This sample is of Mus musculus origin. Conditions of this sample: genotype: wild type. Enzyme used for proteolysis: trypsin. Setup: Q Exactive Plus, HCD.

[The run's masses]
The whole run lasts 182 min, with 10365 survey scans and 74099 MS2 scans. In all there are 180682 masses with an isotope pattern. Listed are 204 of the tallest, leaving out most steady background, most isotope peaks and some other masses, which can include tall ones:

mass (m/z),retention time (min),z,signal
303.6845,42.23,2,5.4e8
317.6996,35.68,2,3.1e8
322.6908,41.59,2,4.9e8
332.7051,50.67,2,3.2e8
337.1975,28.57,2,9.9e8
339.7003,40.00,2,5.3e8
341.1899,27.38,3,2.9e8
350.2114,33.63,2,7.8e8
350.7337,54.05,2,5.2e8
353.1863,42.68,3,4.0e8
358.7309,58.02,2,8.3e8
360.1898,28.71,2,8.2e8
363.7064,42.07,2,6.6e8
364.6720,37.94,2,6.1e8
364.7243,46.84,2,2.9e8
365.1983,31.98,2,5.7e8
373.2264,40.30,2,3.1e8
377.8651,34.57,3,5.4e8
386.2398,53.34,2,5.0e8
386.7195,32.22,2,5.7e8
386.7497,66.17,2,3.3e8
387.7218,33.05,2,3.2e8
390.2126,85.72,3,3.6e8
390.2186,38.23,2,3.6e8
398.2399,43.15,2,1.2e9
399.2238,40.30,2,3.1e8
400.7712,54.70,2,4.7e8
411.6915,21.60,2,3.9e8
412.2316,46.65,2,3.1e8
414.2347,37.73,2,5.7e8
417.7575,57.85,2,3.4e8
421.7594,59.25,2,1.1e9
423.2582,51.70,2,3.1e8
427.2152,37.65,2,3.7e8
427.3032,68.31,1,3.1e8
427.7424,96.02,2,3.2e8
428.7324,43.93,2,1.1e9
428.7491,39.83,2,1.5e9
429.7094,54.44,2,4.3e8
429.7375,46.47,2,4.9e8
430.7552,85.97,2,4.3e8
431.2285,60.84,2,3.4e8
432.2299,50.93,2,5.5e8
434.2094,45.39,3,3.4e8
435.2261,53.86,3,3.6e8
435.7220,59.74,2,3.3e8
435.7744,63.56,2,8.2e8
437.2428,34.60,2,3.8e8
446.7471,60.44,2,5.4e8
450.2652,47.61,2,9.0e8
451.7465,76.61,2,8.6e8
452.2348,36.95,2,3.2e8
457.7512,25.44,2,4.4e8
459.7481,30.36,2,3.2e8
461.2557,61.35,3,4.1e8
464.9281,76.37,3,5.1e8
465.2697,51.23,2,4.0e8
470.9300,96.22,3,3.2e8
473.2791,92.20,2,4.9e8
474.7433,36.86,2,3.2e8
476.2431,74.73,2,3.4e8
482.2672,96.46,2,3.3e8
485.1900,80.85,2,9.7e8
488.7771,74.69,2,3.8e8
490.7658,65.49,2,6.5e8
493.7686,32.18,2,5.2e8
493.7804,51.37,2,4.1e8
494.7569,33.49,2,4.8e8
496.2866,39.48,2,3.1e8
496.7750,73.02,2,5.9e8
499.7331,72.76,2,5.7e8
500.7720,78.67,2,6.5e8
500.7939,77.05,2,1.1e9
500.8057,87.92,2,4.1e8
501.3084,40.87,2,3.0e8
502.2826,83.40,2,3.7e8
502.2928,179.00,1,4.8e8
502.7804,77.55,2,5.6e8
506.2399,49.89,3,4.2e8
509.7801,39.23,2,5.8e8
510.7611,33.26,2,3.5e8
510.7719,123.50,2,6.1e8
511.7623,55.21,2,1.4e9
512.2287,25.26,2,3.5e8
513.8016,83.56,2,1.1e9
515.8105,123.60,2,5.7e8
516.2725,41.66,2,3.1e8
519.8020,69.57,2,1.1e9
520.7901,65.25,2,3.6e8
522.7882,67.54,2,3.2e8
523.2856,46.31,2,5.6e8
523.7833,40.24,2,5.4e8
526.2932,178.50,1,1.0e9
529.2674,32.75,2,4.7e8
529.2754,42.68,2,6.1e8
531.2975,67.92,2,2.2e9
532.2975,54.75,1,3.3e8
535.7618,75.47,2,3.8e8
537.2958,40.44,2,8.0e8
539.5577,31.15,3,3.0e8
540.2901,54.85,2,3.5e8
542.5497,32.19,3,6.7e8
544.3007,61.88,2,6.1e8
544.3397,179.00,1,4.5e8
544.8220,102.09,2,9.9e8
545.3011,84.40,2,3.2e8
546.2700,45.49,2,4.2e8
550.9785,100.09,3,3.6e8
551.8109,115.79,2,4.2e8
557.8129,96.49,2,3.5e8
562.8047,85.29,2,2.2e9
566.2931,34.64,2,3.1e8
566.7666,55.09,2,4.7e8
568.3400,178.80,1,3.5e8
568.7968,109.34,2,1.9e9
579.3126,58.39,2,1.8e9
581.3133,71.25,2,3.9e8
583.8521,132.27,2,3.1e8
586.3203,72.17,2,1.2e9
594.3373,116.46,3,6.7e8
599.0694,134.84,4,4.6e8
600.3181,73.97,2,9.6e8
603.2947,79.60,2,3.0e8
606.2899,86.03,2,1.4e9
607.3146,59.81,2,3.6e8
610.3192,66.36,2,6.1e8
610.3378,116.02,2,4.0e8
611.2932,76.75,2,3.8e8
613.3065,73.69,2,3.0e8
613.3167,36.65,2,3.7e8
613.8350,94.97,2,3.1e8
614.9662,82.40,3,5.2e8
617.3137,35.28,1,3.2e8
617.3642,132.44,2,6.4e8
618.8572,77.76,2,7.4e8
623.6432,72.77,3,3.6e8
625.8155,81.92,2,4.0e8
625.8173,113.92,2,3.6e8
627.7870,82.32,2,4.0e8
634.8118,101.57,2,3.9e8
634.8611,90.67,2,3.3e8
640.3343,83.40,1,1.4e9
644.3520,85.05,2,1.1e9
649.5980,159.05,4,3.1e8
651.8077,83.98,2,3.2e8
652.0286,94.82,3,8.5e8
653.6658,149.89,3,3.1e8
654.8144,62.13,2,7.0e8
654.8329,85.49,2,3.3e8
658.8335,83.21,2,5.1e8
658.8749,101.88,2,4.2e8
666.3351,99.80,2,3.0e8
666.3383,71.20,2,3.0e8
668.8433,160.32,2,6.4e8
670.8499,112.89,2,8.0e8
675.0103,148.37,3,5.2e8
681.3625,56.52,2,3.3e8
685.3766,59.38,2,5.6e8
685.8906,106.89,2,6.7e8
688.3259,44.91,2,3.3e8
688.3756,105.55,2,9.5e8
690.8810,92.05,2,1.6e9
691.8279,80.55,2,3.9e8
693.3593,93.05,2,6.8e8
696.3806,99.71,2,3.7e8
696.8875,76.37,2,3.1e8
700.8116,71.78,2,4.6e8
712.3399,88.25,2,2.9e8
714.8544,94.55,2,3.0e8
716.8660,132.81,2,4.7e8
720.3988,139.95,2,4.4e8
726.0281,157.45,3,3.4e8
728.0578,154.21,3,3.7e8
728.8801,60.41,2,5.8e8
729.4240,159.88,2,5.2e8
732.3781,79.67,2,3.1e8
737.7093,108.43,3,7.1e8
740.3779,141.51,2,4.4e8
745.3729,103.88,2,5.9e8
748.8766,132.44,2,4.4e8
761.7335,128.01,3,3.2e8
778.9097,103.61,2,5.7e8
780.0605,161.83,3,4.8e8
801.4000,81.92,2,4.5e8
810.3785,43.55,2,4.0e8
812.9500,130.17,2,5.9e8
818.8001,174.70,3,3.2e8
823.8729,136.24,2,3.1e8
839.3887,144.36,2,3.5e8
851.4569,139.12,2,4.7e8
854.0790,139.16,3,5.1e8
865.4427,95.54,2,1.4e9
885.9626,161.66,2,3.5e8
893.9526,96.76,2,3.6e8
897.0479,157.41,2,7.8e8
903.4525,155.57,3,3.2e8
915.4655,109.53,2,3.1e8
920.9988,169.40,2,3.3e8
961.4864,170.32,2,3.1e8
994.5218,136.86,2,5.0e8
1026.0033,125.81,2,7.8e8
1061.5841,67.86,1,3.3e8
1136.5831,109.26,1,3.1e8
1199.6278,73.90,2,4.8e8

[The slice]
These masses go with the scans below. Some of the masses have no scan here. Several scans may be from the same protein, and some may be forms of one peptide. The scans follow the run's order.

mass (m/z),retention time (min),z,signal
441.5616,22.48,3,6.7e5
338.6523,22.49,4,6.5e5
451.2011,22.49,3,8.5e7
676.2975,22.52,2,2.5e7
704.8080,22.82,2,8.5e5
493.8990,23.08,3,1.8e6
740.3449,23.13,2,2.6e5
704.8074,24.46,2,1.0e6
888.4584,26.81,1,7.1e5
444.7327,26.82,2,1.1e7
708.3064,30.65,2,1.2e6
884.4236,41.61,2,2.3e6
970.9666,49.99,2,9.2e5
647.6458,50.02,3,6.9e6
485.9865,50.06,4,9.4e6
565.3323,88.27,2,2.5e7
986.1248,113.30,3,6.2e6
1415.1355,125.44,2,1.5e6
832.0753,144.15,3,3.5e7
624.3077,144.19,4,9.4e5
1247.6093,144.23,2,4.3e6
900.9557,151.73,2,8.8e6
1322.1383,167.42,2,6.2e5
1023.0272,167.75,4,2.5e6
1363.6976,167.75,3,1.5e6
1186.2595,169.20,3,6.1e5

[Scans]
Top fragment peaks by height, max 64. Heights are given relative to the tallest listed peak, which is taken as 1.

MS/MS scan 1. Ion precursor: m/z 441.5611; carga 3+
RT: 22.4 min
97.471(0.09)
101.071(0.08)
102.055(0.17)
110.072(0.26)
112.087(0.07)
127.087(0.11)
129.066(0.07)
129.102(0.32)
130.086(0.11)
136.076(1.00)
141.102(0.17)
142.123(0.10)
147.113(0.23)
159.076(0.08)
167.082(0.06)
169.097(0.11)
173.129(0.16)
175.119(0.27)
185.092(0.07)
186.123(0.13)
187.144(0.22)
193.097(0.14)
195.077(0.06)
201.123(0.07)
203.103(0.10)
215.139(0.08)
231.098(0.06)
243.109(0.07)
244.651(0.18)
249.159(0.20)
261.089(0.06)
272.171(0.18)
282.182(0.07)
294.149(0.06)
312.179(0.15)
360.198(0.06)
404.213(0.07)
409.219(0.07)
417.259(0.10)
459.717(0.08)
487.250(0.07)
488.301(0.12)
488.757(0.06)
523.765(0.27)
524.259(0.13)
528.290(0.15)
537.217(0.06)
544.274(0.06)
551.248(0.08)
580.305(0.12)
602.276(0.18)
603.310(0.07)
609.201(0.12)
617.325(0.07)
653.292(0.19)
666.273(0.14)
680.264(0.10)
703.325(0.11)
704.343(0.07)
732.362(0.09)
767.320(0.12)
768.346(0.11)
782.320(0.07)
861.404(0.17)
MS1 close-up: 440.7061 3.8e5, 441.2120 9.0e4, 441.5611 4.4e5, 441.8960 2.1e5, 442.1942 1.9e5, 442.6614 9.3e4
Match: YLK(+57.02)EEDANRK 70%; alternatively none of these 30%
Fragment assignments:
mz,ion
136.08,Y immonium
129.10,y1-H2O+
523.77,y8++
147.11,y1+
249.16,a2+
244.65,y4++
102.06,E immonium
861.40,y7+
580.31,y9++
488.30,y4+
703.33,b5-NH3+
130.09,y1-NH3+
417.26,y3+
732.36,y6+
112.09,R-NH3 immonium

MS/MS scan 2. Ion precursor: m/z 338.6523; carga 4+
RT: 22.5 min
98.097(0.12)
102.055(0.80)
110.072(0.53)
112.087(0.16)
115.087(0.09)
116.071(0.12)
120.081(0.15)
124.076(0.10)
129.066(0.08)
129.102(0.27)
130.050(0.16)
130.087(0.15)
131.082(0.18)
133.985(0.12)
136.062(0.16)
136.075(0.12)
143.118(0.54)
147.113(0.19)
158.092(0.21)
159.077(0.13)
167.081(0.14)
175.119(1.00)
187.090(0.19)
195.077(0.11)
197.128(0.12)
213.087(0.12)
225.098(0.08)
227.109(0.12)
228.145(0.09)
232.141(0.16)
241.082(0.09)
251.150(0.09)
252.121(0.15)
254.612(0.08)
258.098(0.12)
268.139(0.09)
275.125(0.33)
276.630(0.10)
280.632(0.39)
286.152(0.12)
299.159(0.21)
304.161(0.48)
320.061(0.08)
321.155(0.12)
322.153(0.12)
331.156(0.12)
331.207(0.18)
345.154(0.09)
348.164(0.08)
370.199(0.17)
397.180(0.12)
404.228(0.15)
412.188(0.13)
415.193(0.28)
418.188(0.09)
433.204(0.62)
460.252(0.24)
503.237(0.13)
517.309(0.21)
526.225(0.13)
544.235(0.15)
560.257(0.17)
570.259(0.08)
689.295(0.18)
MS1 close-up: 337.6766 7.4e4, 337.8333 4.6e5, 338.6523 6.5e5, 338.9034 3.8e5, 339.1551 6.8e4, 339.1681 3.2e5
Match: HHLDGETEEER 99%
Fragment assignments:
mz,ion
175.12,y1+
102.06,E immonium
433.20,y3+
110.07,H immonium
304.16,y2+
280.63,b5++
275.13,b2+
415.19,y3-H2O+
158.09,y1-NH3+
689.30,b6+
560.26,b5+
370.20,b3-H2O+
112.09,R-NH3 immonium
544.24,y4-H2O+
252.12,b4++
503.24,b4+
286.15,y2-H2O+
251.15,int HL
345.15,b6++

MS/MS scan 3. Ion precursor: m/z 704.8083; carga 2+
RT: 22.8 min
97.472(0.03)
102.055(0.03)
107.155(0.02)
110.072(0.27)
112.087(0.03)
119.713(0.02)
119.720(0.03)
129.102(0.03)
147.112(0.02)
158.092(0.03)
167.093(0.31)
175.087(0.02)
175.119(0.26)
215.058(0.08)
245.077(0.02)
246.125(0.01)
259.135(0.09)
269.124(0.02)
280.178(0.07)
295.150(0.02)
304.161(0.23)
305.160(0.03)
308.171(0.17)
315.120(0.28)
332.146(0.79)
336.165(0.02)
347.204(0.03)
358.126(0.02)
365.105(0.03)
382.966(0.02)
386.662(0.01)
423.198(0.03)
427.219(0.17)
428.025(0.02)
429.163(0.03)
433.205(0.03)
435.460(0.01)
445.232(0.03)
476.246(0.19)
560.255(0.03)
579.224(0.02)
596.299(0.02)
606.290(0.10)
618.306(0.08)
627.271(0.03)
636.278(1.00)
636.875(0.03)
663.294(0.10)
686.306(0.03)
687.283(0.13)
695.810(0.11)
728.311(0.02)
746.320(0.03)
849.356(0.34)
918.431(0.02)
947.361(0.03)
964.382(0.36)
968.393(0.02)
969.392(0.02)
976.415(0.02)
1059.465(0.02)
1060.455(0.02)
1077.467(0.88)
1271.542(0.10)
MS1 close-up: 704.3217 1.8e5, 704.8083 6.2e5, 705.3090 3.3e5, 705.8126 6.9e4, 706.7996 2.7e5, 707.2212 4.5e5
Compared with scan 2, the neutral mass is about 57.02 Da heavier. The peaks in common include that scan's y1+, y2+ and y3+. Shifted by that mass: that scan's b2+ to 332.15, b4+ to 560.26, b6+ to 746.32.
Match: HH(+57.02)LDGETEEER 75%; alternatively none of these 25%
Fragment assignments:
mz,ion
636.28,y10++
1077.47,y9+
332.15,b2+
964.38,y8+
849.36,y7+
110.07,H immonium
175.12,y1+
304.16,y2+
308.17,int H(+57.02)L
427.22,b3-H2O+
695.81,prec-H2O++
1271.54,y10+
663.29,y5+
280.18,int H(+57.02)L-CO
627.27,y10-H2O++
746.32,b6+
423.20,int H(+57.02)LD
102.06,E immonium
560.26,b4+
112.09,R-NH3 immonium
947.36,y8-NH3+
445.23,b3+
158.09,y1-NH3+
433.21,y3+
976.42,b8+
1059.47,y9-H2O+
728.31,b6-H2O+

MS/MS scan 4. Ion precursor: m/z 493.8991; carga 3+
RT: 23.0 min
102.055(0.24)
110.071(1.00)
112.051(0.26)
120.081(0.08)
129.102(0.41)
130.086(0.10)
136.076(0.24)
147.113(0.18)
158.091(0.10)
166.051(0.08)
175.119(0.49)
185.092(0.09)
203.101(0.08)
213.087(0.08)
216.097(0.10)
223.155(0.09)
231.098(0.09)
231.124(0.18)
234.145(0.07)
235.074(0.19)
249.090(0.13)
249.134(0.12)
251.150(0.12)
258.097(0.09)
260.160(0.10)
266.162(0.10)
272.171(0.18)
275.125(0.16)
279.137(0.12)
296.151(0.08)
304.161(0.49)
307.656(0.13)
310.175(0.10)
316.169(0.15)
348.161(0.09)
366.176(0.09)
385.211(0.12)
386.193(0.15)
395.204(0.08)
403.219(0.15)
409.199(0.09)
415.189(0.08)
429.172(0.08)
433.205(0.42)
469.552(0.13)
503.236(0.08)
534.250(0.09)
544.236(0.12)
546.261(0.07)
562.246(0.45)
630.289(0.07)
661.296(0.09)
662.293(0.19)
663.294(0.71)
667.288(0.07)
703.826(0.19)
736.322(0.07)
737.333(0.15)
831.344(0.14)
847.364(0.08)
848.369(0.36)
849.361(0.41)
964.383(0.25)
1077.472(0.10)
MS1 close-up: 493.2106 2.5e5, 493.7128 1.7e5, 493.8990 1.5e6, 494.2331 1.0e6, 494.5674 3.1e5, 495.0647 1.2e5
Relative to scan 2, this peptide measures about 128.10 Da heavier. The peaks in common include that scan's y1+, y2+ and y3+. Shifted by that mass, divided by the ion's charge: that scan's b2+ to 403.22 (b3+ here), b4++ to 316.17 (b5++ here), b6++ to 409.20 (b7++ here).
Match: KHHLDGETEEER 99%
Fragment assignments:
mz,ion
110.07,H immonium
663.29,y5+
304.16,y2+
175.12,y1+
562.25,y4+
433.21,y3+
849.36,y7+
964.38,y8+
102.06,E immonium
275.13,int HH
403.22,b3+
386.19,b3-NH3+
316.17,b5++
831.34,y7-H2O+
307.66,b5-NH3++
249.13,b2-NH3+
251.15,int HL
544.24,y4-H2O+
385.21,b3-H2O+
158.09,y1-NH3+
266.16,b2+
1077.47,y9+
223.16,int HL-CO
409.20,b7++
366.18,int HLD
231.10,int ET
415.19,y3-H2O+
503.24,int HHLD
213.09,int ET-H2O
203.10,int ET-CO
667.29,y11-H2O++

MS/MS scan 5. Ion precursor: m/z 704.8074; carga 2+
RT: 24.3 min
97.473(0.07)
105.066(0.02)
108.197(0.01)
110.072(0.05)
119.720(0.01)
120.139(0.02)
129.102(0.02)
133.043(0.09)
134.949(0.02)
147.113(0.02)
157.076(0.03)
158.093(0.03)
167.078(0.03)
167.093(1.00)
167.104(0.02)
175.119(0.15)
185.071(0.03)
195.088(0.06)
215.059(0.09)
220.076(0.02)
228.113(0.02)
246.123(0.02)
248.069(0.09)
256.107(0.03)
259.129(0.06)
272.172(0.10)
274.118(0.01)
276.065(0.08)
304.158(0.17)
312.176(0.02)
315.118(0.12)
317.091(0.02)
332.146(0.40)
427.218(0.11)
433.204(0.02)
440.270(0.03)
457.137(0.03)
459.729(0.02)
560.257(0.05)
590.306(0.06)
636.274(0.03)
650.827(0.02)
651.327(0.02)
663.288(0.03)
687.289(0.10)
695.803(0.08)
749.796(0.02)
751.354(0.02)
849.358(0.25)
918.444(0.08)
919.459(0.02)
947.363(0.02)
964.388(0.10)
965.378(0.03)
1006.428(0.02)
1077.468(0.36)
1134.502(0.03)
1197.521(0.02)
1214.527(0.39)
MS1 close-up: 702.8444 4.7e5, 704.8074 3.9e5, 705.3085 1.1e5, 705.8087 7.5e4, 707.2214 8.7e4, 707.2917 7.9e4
Compared with scan 2, this peptide measures about 57.02 Da heavier. Recurring here: that scan's y1+, y2+ and y3+. Shifted by that mass: scan 2's b2+ to 332.15, b4+ to 560.26.
Match: H(+57.02)HLDGETEEER 50%; alternatively (+57.02)-HHLDGETEEER 30%; alternatively HH(+57.02)LDGETEEER 5%
Localization is not certain.
Fragment assignments, assuming the first:
mz,ion
167.09,a1+
332.15,b2+
1214.53,y10+
1077.47,y9+
849.36,y7+
304.16,y2+
175.12,y1+
427.22,b3-H2O+
964.39,y8+
695.80,prec-H2O++
560.26,b4+
110.07,H immonium
663.29,y5+
158.09,y1-NH3+
433.20,y3+
947.36,y8-NH3+

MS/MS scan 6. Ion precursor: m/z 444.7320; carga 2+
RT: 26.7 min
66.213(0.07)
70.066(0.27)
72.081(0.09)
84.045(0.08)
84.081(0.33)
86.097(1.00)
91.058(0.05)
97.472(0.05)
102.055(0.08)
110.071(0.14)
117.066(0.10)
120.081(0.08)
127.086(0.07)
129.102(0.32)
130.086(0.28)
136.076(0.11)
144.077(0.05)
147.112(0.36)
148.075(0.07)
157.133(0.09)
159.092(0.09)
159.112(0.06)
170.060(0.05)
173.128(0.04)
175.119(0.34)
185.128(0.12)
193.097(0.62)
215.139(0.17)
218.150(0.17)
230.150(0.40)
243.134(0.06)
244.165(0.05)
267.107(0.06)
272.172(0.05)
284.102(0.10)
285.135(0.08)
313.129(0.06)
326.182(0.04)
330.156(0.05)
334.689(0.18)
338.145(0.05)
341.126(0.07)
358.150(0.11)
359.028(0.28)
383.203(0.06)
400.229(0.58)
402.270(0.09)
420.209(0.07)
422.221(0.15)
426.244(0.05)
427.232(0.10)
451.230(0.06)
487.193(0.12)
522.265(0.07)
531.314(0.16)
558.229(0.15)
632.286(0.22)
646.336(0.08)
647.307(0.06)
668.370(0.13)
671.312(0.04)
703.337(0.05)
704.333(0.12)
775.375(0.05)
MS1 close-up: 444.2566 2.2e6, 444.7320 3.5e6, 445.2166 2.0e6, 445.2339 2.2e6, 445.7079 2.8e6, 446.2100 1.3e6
Match: (+57.02)-YHEALAK 85%; alternatively none of these 15%
Fragment assignments:
mz,ion
86.10,L/I immonium
193.10,a1+
147.11,y1+
84.08,K-NH3 immonium
129.10,y1-H2O+
130.09,y1-NH3+
334.69,y6++
218.15,y2+
531.31,y5+
558.23,b4+
110.07,H immonium
668.37,y6+
487.19,b3+
136.08,Y immonium
358.15,b2+
402.27,y4+
102.06,E immonium
84.05,E-H2O immonium
451.23,int HEAL
330.16,a2+
338.15,int HEA
671.31,b5+

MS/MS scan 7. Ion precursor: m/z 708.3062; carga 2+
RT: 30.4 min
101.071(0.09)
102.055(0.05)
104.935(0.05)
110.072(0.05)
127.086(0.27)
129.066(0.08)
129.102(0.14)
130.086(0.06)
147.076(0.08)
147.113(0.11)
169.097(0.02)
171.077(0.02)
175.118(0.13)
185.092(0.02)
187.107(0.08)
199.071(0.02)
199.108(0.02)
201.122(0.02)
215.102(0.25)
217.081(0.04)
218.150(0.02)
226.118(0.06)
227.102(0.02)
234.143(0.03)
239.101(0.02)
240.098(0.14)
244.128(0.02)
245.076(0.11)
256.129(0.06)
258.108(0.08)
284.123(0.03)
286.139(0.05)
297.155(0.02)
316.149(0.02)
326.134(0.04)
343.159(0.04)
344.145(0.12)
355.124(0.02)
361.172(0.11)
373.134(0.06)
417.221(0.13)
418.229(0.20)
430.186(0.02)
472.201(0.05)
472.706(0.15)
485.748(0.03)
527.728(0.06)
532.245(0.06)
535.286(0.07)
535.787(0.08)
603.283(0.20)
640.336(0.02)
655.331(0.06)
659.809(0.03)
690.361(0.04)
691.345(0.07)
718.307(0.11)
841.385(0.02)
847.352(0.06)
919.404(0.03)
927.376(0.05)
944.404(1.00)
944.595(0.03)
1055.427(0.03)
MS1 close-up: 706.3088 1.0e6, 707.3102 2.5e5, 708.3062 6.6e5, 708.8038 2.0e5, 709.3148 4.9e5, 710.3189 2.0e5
Match: VDEQPEDADNQR 99%
Fragment assignments:
mz,ion
944.40,y8+
215.10,b2+
603.28,y5+
472.71,y8++
240.10,int EQ-H2O
175.12,y1+
417.22,y3+
344.15,b3+
718.31,y6+
245.08,int DE
101.07,Q immonium
258.11,int EQ
187.11,a2+
527.73,y9-H2O++
847.35,y7+
532.25,y4+
373.13,int DEQ
226.12,int QP
472.20,b4+
102.06,E immonium
927.38,y8-NH3+
326.13,b3-H2O+
217.08,int DE-CO
1055.43,y9-NH3+
316.15,a3+
355.12,int DEQ-H2O
227.10,int PE
199.11,int PE-CO

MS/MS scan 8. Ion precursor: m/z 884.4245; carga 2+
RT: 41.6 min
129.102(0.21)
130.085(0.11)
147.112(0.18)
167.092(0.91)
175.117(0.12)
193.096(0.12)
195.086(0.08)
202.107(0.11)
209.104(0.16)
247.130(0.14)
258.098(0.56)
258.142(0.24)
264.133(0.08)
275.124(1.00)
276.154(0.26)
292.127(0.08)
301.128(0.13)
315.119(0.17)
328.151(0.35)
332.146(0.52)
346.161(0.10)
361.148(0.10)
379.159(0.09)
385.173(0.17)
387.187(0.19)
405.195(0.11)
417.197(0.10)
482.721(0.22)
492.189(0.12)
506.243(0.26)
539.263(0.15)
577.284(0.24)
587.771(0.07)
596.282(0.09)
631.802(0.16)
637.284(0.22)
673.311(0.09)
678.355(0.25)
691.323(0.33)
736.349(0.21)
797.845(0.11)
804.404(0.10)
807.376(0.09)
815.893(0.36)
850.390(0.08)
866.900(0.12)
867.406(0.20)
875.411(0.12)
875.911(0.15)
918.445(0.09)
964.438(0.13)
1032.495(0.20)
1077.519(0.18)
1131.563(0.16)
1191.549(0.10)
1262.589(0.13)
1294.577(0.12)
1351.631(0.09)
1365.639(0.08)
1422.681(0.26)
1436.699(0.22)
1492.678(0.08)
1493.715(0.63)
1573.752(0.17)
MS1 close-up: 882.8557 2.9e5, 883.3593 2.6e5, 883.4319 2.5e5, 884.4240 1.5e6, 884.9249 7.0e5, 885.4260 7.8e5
Match: unidentified

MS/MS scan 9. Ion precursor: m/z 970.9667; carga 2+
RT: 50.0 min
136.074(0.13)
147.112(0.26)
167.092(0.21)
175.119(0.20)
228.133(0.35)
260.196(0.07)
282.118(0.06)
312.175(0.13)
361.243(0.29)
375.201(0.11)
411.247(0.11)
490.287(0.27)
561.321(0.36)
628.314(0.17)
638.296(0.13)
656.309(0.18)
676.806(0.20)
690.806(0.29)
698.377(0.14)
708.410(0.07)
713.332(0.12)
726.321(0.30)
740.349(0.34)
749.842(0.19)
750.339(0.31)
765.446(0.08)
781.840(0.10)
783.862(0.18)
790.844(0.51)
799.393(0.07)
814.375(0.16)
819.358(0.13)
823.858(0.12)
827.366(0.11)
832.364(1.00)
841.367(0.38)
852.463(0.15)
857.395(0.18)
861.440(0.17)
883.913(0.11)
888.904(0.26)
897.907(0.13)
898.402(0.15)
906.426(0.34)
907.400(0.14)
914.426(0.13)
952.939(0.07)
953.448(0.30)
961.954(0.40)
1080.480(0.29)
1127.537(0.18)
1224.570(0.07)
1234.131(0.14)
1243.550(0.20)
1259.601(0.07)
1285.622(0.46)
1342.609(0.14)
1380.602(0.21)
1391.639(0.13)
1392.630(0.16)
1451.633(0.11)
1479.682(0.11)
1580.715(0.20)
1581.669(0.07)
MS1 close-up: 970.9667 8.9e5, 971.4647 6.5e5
Match: LNFSH(+57.02)GTHEYHAETIK 90%
Fragment assignments:
mz,ion
832.36,b14-H2O++
790.84,b13++
1285.62,y11+
961.95,prec-H2O++
841.37,b14++
561.32,y5+
228.13,b2+
740.35,y12++
726.32,b12++
361.24,y3+
1080.48,b9+
690.81,b11++
490.29,y4+
888.90,b15-H2O++
147.11,y1+
1380.60,b11+
1243.55,b10+
1127.54,y9+
783.86,y13++
857.40,y14++
656.31,b5+
861.44,y7+
628.31,a5+
814.38,b7+
898.40,b15++ isotope
698.38,y6+
914.43,y15++
136.07,Y immonium
638.30,b5-H2O+
897.91,b15++
713.33,b6+
375.20,b3+
1451.63,b12+
1479.68,y12+
781.84,b13-H2O++
260.20,y2+
282.12,int SH(+57.02)

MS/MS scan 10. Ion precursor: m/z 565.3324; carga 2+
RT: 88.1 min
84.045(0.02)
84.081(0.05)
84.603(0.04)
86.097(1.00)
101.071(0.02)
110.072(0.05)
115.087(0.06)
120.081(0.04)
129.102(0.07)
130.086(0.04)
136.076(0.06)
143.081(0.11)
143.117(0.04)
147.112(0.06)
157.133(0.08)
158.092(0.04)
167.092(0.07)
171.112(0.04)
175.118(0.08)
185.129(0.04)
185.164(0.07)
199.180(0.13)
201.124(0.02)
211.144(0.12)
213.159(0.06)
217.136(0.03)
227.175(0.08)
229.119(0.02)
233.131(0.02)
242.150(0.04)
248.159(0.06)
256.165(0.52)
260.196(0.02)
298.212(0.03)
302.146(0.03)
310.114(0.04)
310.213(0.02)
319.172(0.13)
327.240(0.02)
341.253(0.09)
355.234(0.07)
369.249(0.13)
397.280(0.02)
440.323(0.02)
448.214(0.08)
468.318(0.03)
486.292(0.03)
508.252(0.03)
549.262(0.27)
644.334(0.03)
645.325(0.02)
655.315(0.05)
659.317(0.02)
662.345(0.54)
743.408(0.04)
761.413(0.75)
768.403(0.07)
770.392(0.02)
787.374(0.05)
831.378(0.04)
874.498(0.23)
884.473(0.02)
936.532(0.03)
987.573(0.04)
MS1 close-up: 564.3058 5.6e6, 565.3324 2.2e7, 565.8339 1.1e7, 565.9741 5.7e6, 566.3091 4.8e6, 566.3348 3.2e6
Match: AALIVLTESGR 99%
Fragment assignments:
mz,ion
86.10,L/I immonium
761.41,y7+
662.35,y6+
256.17,b3+
549.26,y5+
874.50,y8+
319.17,y3+
369.25,b4+
199.18,int LI-CO
143.08,b2+
341.25,a4+
448.21,y4+
227.18,int LI
175.12,y1+
157.13,int AL-CO
185.16,int IV-CO
213.16,int IV
115.09,a2+
743.41,y7-H2O+
185.13,int AL
987.57,y9+
158.09,y1-NH3+
468.32,b5+
302.15,y3-NH3+
298.21,int ALI
644.33,y6-H2O+
645.33,y6-NH3+
397.28,int ALIV
440.32,a5+
84.05,E-H2O immonium

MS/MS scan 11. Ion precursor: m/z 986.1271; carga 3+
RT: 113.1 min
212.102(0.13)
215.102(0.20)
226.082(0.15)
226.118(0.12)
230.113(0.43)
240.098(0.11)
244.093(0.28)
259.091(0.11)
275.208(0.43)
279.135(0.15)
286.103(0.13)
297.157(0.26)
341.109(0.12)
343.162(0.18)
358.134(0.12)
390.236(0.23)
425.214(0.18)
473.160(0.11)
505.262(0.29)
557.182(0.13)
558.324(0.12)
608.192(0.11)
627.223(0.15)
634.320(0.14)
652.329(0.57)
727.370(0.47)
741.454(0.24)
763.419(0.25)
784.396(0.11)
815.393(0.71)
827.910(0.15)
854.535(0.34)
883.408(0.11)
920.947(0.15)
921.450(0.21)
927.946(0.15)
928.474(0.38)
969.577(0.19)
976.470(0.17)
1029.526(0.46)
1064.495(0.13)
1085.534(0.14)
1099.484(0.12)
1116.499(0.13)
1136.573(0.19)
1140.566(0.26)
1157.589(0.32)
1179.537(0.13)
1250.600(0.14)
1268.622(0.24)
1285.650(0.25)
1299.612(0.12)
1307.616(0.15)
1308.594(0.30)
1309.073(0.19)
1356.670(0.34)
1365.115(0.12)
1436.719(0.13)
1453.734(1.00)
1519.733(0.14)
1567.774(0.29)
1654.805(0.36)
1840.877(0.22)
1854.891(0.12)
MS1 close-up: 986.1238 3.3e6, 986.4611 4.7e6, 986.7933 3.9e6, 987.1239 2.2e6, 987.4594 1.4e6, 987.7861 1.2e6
Match: VDQNDNTSLQ(+0.98)WSNPAQQTLYFDDKK 50%; alternatively VDQNDN(+0.98)TSLQWSNPAQQTLYFDDKK 30%; alternatively VDQN(+0.98)DNTSLQWSNPAQQTLYFDDKK 10%
Localization is not certain.
Fragment assignments, assuming the first:
mz,ion
1453.73,y12+
815.39,y6+
652.33,y5+
727.37,y12++
1029.53,y8+
230.11,int QT
275.21,y2+
928.47,y7+
1654.81,y14+
1356.67,y11+
1157.59,y9+
505.26,y4+
1567.77,y13+
244.09,int DQ
1140.57,y9-NH3+
297.16,int PAQ
1285.65,y10+
1268.62,y10-NH3+
390.24,y3+
1840.88,y15+
921.45,y15++ isotope
215.10,b2+
425.21,int PAQQ
343.16,b3+
976.47,y16-H2O++
1307.62,y22++
920.95,y15++
827.91,y14++
1250.60,y21++
634.32,y5-H2O+
1085.53,y18++
212.10,int NP
1116.50,b10+
1436.72,y12-NH3+
358.13,int DQN
473.16,int DQND
784.40,y13++

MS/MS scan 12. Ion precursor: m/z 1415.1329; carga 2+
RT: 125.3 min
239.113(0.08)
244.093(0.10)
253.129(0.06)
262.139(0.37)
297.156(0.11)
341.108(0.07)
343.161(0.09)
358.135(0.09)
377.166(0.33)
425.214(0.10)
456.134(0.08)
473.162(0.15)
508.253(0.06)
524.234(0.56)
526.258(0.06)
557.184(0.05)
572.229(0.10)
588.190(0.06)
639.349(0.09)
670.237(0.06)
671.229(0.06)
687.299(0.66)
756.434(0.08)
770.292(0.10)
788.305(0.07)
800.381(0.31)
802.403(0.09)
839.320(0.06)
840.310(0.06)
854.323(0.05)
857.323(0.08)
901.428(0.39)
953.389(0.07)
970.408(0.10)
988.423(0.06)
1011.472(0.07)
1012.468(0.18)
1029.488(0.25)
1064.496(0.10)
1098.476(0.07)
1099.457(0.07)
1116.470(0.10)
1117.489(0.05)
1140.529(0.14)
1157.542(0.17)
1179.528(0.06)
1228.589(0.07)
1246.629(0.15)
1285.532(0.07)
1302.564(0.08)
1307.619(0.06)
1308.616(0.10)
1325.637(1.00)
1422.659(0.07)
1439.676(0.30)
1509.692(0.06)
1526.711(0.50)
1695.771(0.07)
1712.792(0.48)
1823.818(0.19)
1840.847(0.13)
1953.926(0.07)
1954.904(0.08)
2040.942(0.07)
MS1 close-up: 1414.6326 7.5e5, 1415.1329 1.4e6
Match: VDQNDN(+0.98)TSLQWSNPAQQTLYFDDK via the M+1 peak 80%; alternatively VDQN(+0.98)DNTSLQWSNPAQQTLYFDDK via the M+1 peak 10%
Fragment assignments, assuming the first:
mz,ion
1325.64,y11+
687.30,y5+
524.23,y4+
1526.71,y13+
1712.79,y14+
901.43,y7+
262.14,y2+
377.17,y3+
800.38,y6+
1439.68,y12+
1029.49,y8+
1823.82,y15-NH3+
1012.47,y8-NH3+
1157.54,y9+
473.16,int DQND
1140.53,y9-NH3+
1840.85,y15+
297.16,int PAQ
1116.47,b10+
425.21,int PAQQ
244.09,int DQ
1308.62,y11-NH3+
770.29,b7-H2O+
572.23,b5+
970.41,b9-H2O+
639.35,int PAQQTL
343.16,b3+
358.14,int DQN
857.32,b8-H2O+
1302.56,b11+
1098.48,b10-H2O+
1422.66,y12-NH3+
1695.77,y14-NH3+
1011.47,y8-H2O+
1285.53,b11-NH3+
1953.93,y16+
788.31,b7+
1228.59,y10+
1099.46,b10-NH3+
988.42,b9+
1509.69,y13-NH3+
526.26,int PAQQT
670.24,b6-NH3+
1307.62,y11-H2O+

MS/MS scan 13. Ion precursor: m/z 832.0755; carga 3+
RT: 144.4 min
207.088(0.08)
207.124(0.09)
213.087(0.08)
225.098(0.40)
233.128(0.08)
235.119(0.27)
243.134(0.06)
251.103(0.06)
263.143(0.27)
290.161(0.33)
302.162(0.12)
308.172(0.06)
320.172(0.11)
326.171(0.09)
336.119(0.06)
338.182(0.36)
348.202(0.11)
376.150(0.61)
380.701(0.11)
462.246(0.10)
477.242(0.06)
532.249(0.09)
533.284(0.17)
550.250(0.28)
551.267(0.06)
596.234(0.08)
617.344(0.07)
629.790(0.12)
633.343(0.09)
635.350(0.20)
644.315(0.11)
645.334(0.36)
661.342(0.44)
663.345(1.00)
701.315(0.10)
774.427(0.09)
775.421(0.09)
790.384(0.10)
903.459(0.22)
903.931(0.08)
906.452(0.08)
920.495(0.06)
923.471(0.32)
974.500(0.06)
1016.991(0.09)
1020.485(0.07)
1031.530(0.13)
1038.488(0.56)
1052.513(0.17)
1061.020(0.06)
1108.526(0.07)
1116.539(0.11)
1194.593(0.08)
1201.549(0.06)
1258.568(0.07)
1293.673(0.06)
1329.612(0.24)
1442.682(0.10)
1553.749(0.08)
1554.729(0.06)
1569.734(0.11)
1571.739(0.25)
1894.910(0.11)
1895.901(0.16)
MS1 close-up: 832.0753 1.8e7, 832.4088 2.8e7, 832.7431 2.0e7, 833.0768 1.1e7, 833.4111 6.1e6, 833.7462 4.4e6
Match: HSLPDLPYDYGALEPHINAQIM 99%
Fragment assignments:
mz,ion
663.35,b6+
376.15,int PYD
1038.49,b9+
661.34,int PHINAQ
225.10,b2+
338.18,b3+
645.33,b6-H2O+
923.47,b8+
235.12,int PH
263.14,y2+
1571.74,b14+
1329.61,b12+
635.35,a6+
533.28,int PHINA
1052.51,y9+
629.79,b11++
320.17,b3-H2O+
348.20,int PHI
380.70,b7++
1116.54,b20++
701.32,int PDLPYD
462.25,int PHIN
1442.68,b13+
326.17,int LPD
1016.99,b18++
532.25,b5-H2O+
207.12,int PH-CO
596.23,int PYDYG
207.09,b2-H2O+
213.09,int PD
906.45,y8-NH3+
1258.57,b11+
1020.49,b9-H2O+
1554.73,y14-NH3+
1293.67,y12+
243.13,int LE
1201.55,b10+
336.12,int DYG
477.24,int LEPH

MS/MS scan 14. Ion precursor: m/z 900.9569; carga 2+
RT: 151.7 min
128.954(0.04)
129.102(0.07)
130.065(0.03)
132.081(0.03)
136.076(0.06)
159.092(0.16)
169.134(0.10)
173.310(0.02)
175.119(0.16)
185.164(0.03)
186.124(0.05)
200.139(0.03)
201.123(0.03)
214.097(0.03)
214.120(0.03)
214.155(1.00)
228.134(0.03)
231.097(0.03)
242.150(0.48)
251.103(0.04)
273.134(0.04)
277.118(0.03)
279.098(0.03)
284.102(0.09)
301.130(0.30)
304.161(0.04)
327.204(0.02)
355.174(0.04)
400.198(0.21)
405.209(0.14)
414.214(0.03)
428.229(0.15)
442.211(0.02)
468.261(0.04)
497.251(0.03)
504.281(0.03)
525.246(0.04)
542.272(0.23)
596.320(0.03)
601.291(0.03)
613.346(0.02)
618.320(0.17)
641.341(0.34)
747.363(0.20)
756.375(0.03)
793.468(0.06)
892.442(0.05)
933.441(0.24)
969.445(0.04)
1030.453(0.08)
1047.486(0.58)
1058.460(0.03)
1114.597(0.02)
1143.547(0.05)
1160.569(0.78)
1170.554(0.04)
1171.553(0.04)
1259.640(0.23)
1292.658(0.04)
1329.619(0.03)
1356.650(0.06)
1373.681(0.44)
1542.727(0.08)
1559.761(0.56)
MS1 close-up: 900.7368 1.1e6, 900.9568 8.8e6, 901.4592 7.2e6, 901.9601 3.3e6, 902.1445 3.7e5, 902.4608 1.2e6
Match: (+57.02)-AIWNVINWENVTER 70%; alternatively none of these 30%
Fragment assignments:
mz,ion
214.16,a2+
1160.57,y9+
1047.49,y8+
1559.76,y12+
242.15,b2+
1373.68,y11+
641.34,b5+
301.13,int WN
933.44,y7+
542.27,b4+
1259.64,y10+
400.20,int WNV
747.36,y6+
618.32,y5+
175.12,y1+
159.09,W immonium
428.23,b3+
405.21,y3+
1542.73,y12-NH3+
1030.45,y8-NH3+
1356.65,y11-NH3+
892.44,prec-NH3++
1143.55,y9-NH3+
186.12,int NV-CO
273.13,int WN-CO
304.16,y2+
525.25,b4-NH3+
201.12,int VT
200.14,int IN-CO
504.28,y4+
414.21,int IWN
228.13,int IN
214.12,int NV
231.10,int TE
601.29,y5-NH3+
613.35,a5+
327.20,int NVI

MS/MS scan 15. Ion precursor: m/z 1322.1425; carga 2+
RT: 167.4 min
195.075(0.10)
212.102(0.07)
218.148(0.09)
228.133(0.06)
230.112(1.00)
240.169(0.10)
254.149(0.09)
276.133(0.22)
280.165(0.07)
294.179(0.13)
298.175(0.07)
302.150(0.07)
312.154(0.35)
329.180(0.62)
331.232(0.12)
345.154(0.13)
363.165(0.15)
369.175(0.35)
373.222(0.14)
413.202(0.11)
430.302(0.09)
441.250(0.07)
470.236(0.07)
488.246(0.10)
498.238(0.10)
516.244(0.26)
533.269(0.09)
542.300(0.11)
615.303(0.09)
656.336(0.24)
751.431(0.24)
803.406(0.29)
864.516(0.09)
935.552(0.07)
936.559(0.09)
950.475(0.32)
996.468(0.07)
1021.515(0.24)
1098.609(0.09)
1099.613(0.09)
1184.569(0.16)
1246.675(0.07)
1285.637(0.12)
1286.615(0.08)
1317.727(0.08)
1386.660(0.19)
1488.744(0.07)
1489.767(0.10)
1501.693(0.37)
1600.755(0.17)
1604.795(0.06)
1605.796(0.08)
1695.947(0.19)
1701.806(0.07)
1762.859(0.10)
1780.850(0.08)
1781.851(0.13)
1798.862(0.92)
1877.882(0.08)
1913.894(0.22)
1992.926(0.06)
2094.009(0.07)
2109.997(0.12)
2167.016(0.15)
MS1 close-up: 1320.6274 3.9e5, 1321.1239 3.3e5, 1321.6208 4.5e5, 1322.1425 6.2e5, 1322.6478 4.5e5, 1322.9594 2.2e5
Match: TQVFGPVDPTVN(+0.98)TTYAFFNTFFK via the M+1 peak 90%
Fragment assignments:
mz,ion
230.11,b2+
1798.86,y15+
329.18,b3+
1501.69,y12+
312.15,b3-NH3+
369.18,int GPVD
950.48,y7+
803.41,y6+
516.24,b5-NH3+
656.34,y5+
1021.52,y8+
1913.89,y16+
1386.66,y11+
1600.76,y13+
1184.57,y9+
2167.02,y19+
363.17,int FNT
1781.85,y15-NH3+
294.18,y2+
345.15,int FNT-H2O
2110.00,y18+
1285.64,y10+
413.20,int VDPT
542.30,y4+
254.15,int GPV
533.27,b5+
1780.85,y15-H2O+
212.10,b2-H2O+
1701.81,y14+
441.25,y3+
280.17,int PTV-H2O
298.18,int PTV
302.15,int FGP
228.13,int QV

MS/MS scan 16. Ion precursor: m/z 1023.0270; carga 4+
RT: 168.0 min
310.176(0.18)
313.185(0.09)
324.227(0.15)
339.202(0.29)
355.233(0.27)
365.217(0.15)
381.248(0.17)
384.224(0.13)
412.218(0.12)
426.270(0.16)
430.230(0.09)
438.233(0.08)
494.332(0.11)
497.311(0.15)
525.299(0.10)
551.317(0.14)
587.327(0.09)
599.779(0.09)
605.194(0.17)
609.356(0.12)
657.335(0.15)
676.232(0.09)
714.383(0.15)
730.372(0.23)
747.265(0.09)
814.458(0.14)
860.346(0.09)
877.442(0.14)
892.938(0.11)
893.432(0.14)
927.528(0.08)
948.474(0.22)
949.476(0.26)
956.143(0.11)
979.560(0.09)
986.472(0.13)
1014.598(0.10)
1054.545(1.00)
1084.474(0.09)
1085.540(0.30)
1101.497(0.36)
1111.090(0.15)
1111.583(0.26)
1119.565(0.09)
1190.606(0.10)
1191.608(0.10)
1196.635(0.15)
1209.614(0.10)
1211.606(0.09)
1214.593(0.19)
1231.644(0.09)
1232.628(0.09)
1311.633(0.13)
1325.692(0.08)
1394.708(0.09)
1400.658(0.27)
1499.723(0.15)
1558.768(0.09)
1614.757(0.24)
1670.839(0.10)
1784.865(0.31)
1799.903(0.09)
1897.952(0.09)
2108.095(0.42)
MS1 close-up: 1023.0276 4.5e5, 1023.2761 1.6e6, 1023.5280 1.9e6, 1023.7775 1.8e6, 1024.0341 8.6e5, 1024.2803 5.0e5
Match: LQIAAC(+57.02)SNQDPLQGTTGLIPLLGIDVWEHAYYLQYK 99%
Fragment assignments:
mz,ion
1054.55,y17++
2108.10,y17+
1101.50,b10+
1784.87,y14+
1085.54,y8+
339.20,int PLQ
355.23,b3+
1400.66,y10+
1111.58,y18++ isotope
949.48,y15++
1614.76,y12+
948.47,y7+
1214.59,y9+
310.18,y2+
381.25,int GLIP
426.27,b4+
1499.72,y11+
497.31,b5+
714.38,y5+
1111.09,y18++
657.34,b6+
324.23,int LIP
877.44,y6+
893.43,y14++ isotope
551.32,y4+
1311.63,b12+
986.47,b9+
384.22,int QIAA
609.36,int PLLGID
494.33,int PLLGI
892.94,y14++
313.19,int QIA
1084.47,b10-NH3+
1897.95,y15+
1325.69,y23++
438.23,y3+

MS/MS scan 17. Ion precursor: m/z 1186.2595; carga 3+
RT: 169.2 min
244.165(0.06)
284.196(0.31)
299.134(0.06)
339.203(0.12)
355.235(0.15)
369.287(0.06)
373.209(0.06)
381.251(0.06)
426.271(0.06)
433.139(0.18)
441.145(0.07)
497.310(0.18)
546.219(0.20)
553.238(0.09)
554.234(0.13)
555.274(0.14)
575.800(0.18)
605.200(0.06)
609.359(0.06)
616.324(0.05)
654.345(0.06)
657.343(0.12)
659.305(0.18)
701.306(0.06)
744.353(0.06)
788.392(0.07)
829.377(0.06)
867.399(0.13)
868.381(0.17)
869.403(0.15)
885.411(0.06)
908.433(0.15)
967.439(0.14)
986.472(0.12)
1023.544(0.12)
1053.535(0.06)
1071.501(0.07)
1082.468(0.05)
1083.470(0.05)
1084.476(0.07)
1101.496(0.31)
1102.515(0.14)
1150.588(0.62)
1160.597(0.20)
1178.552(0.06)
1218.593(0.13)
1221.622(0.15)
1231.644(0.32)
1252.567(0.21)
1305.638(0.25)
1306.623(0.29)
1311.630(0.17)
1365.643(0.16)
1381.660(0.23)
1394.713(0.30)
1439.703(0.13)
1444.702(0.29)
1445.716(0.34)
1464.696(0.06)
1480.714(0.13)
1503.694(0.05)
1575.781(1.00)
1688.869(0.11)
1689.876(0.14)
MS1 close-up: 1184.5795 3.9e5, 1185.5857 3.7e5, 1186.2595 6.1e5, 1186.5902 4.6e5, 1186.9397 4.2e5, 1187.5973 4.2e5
Against scan 16, this peptide measures about 532.32 Da lighter. Recurring here: scan 16's b3+, b4+, b5+, b6+, b9+, b10+ and b12+. Shifted by that mass, divided by the ion's charge: that scan's y14+ to 1252.57 (y10+ here), y15+ to 1365.64 (y11+ here), y17+ to 1575.78 (y13+ here), y17++ to 788.39 (y13++ here).
Match: LQIAAC(+57.02)SNQDPLQGTTGLIPLLGIDVWEHAYY 90%
Fragment assignments:
mz,ion
1575.78,y13+
284.20,int GLI
1101.50,b10+
1252.57,y10+
497.31,b5+
1311.63,b12+
1365.64,y11+
355.24,b3+
967.44,y7+
1689.88,y14+ isotope
1439.70,b13+
657.34,b6+
986.47,b9+
339.20,int PLQ
1688.87,y14+
553.24,y4+
788.39,y13++
1084.48,b10-NH3+
609.36,int PLLGID
373.21,int TTGL
381.25,int GLIP
426.27,b4+
1083.47,b10-H2O+
1082.47,y8+

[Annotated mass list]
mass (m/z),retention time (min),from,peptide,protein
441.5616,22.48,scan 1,YLK(+57.02)EEDANRK (uncertain),"Cadm2, if the peptide is right"
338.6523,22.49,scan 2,HHLDGETEEER,Gstm1
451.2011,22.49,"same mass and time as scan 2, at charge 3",HHLDGETEEER,Gstm1
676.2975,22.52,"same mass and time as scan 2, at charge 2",HHLDGETEEER,Gstm1
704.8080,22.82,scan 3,HH(+57.02)LDGETEEER (uncertain),"Gstm1, if the peptide is right"
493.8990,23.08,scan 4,KHHLDGETEEER,Gstm1
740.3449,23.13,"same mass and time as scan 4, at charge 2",KHHLDGETEEER,Gstm1
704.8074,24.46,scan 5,H(+57.02)HLDGETEEER (site uncertain),Gstm1
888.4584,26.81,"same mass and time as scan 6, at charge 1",(+57.02)-YHEALAK,Sod2
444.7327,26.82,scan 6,(+57.02)-YHEALAK,Sod2
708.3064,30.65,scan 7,VDEQPEDADNQR,Cacna1b
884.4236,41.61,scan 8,not assigned,-
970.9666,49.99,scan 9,LNFSH(+57.02)GTHEYHAETIK,Pkm
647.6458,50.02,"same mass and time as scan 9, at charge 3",LNFSH(+57.02)GTHEYHAETIK,Pkm
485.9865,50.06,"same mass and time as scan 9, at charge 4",LNFSH(+57.02)GTHEYHAETIK,Pkm
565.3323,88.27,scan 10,AALIVLTESGR,a variant or close relative of Pkm
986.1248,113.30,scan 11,VDQNDNTSLQ(+0.98)WSNPAQQTLYFDDKK (site uncertain),Cadm2
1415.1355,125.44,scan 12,VDQNDN(+0.98)TSLQWSNPAQQTLYFDDK via the M+1 peak (uncertain),Cadm2
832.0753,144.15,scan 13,HSLPDLPYDYGALEPHINAQIM,Sod2
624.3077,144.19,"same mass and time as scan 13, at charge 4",HSLPDLPYDYGALEPHINAQIM,Sod2
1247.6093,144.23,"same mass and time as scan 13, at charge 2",HSLPDLPYDYGALEPHINAQIM,Sod2
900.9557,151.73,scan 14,(+57.02)-AIWNVINWENVTER (uncertain),"Sod2, if the peptide is right"
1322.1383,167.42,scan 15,TQVFGPVDPTVN(+0.98)TTYAFFNTFFK via the M+1 peak,Hexb
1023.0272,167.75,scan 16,LQIAAC(+57.02)SNQDPLQGTTGLIPLLGIDVWEHAYYLQYK,Sod2
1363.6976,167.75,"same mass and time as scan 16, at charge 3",LQIAAC(+57.02)SNQDPLQGTTGLIPLLGIDVWEHAYYLQYK,Sod2
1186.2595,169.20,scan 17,LQIAAC(+57.02)SNQDPLQGTTGLIPLLGIDVWEHAYY,Sod2

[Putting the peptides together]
- Scans 2, 4 and 5: 2 peptides of Glutathione S-transferase Mu 1 (Gstm1, P10649). These scans cover residues 83-94 of its 218 residues. Scan 3 may belong here too.
- Scans 6, 13, 16 and 17: 4 peptides of Superoxide dismutase [Mn], mitochondrial (Sod2, P09671). These scans cover residues 26-47, 69-75 and 159-194 of its 222 residues. Scan 14 may belong here too.
- Scans 9 and 10: 2 peptides of Pyruvate kinase PKM (Pkm, P52480) or of its close relatives.
- Scans 11 and 12: 2 peptides of Cell adhesion molecule 2 (Cadm2, Q8BLQ9). These scans cover residues 46-70 of its 435 residues. Scan 1 may belong here too.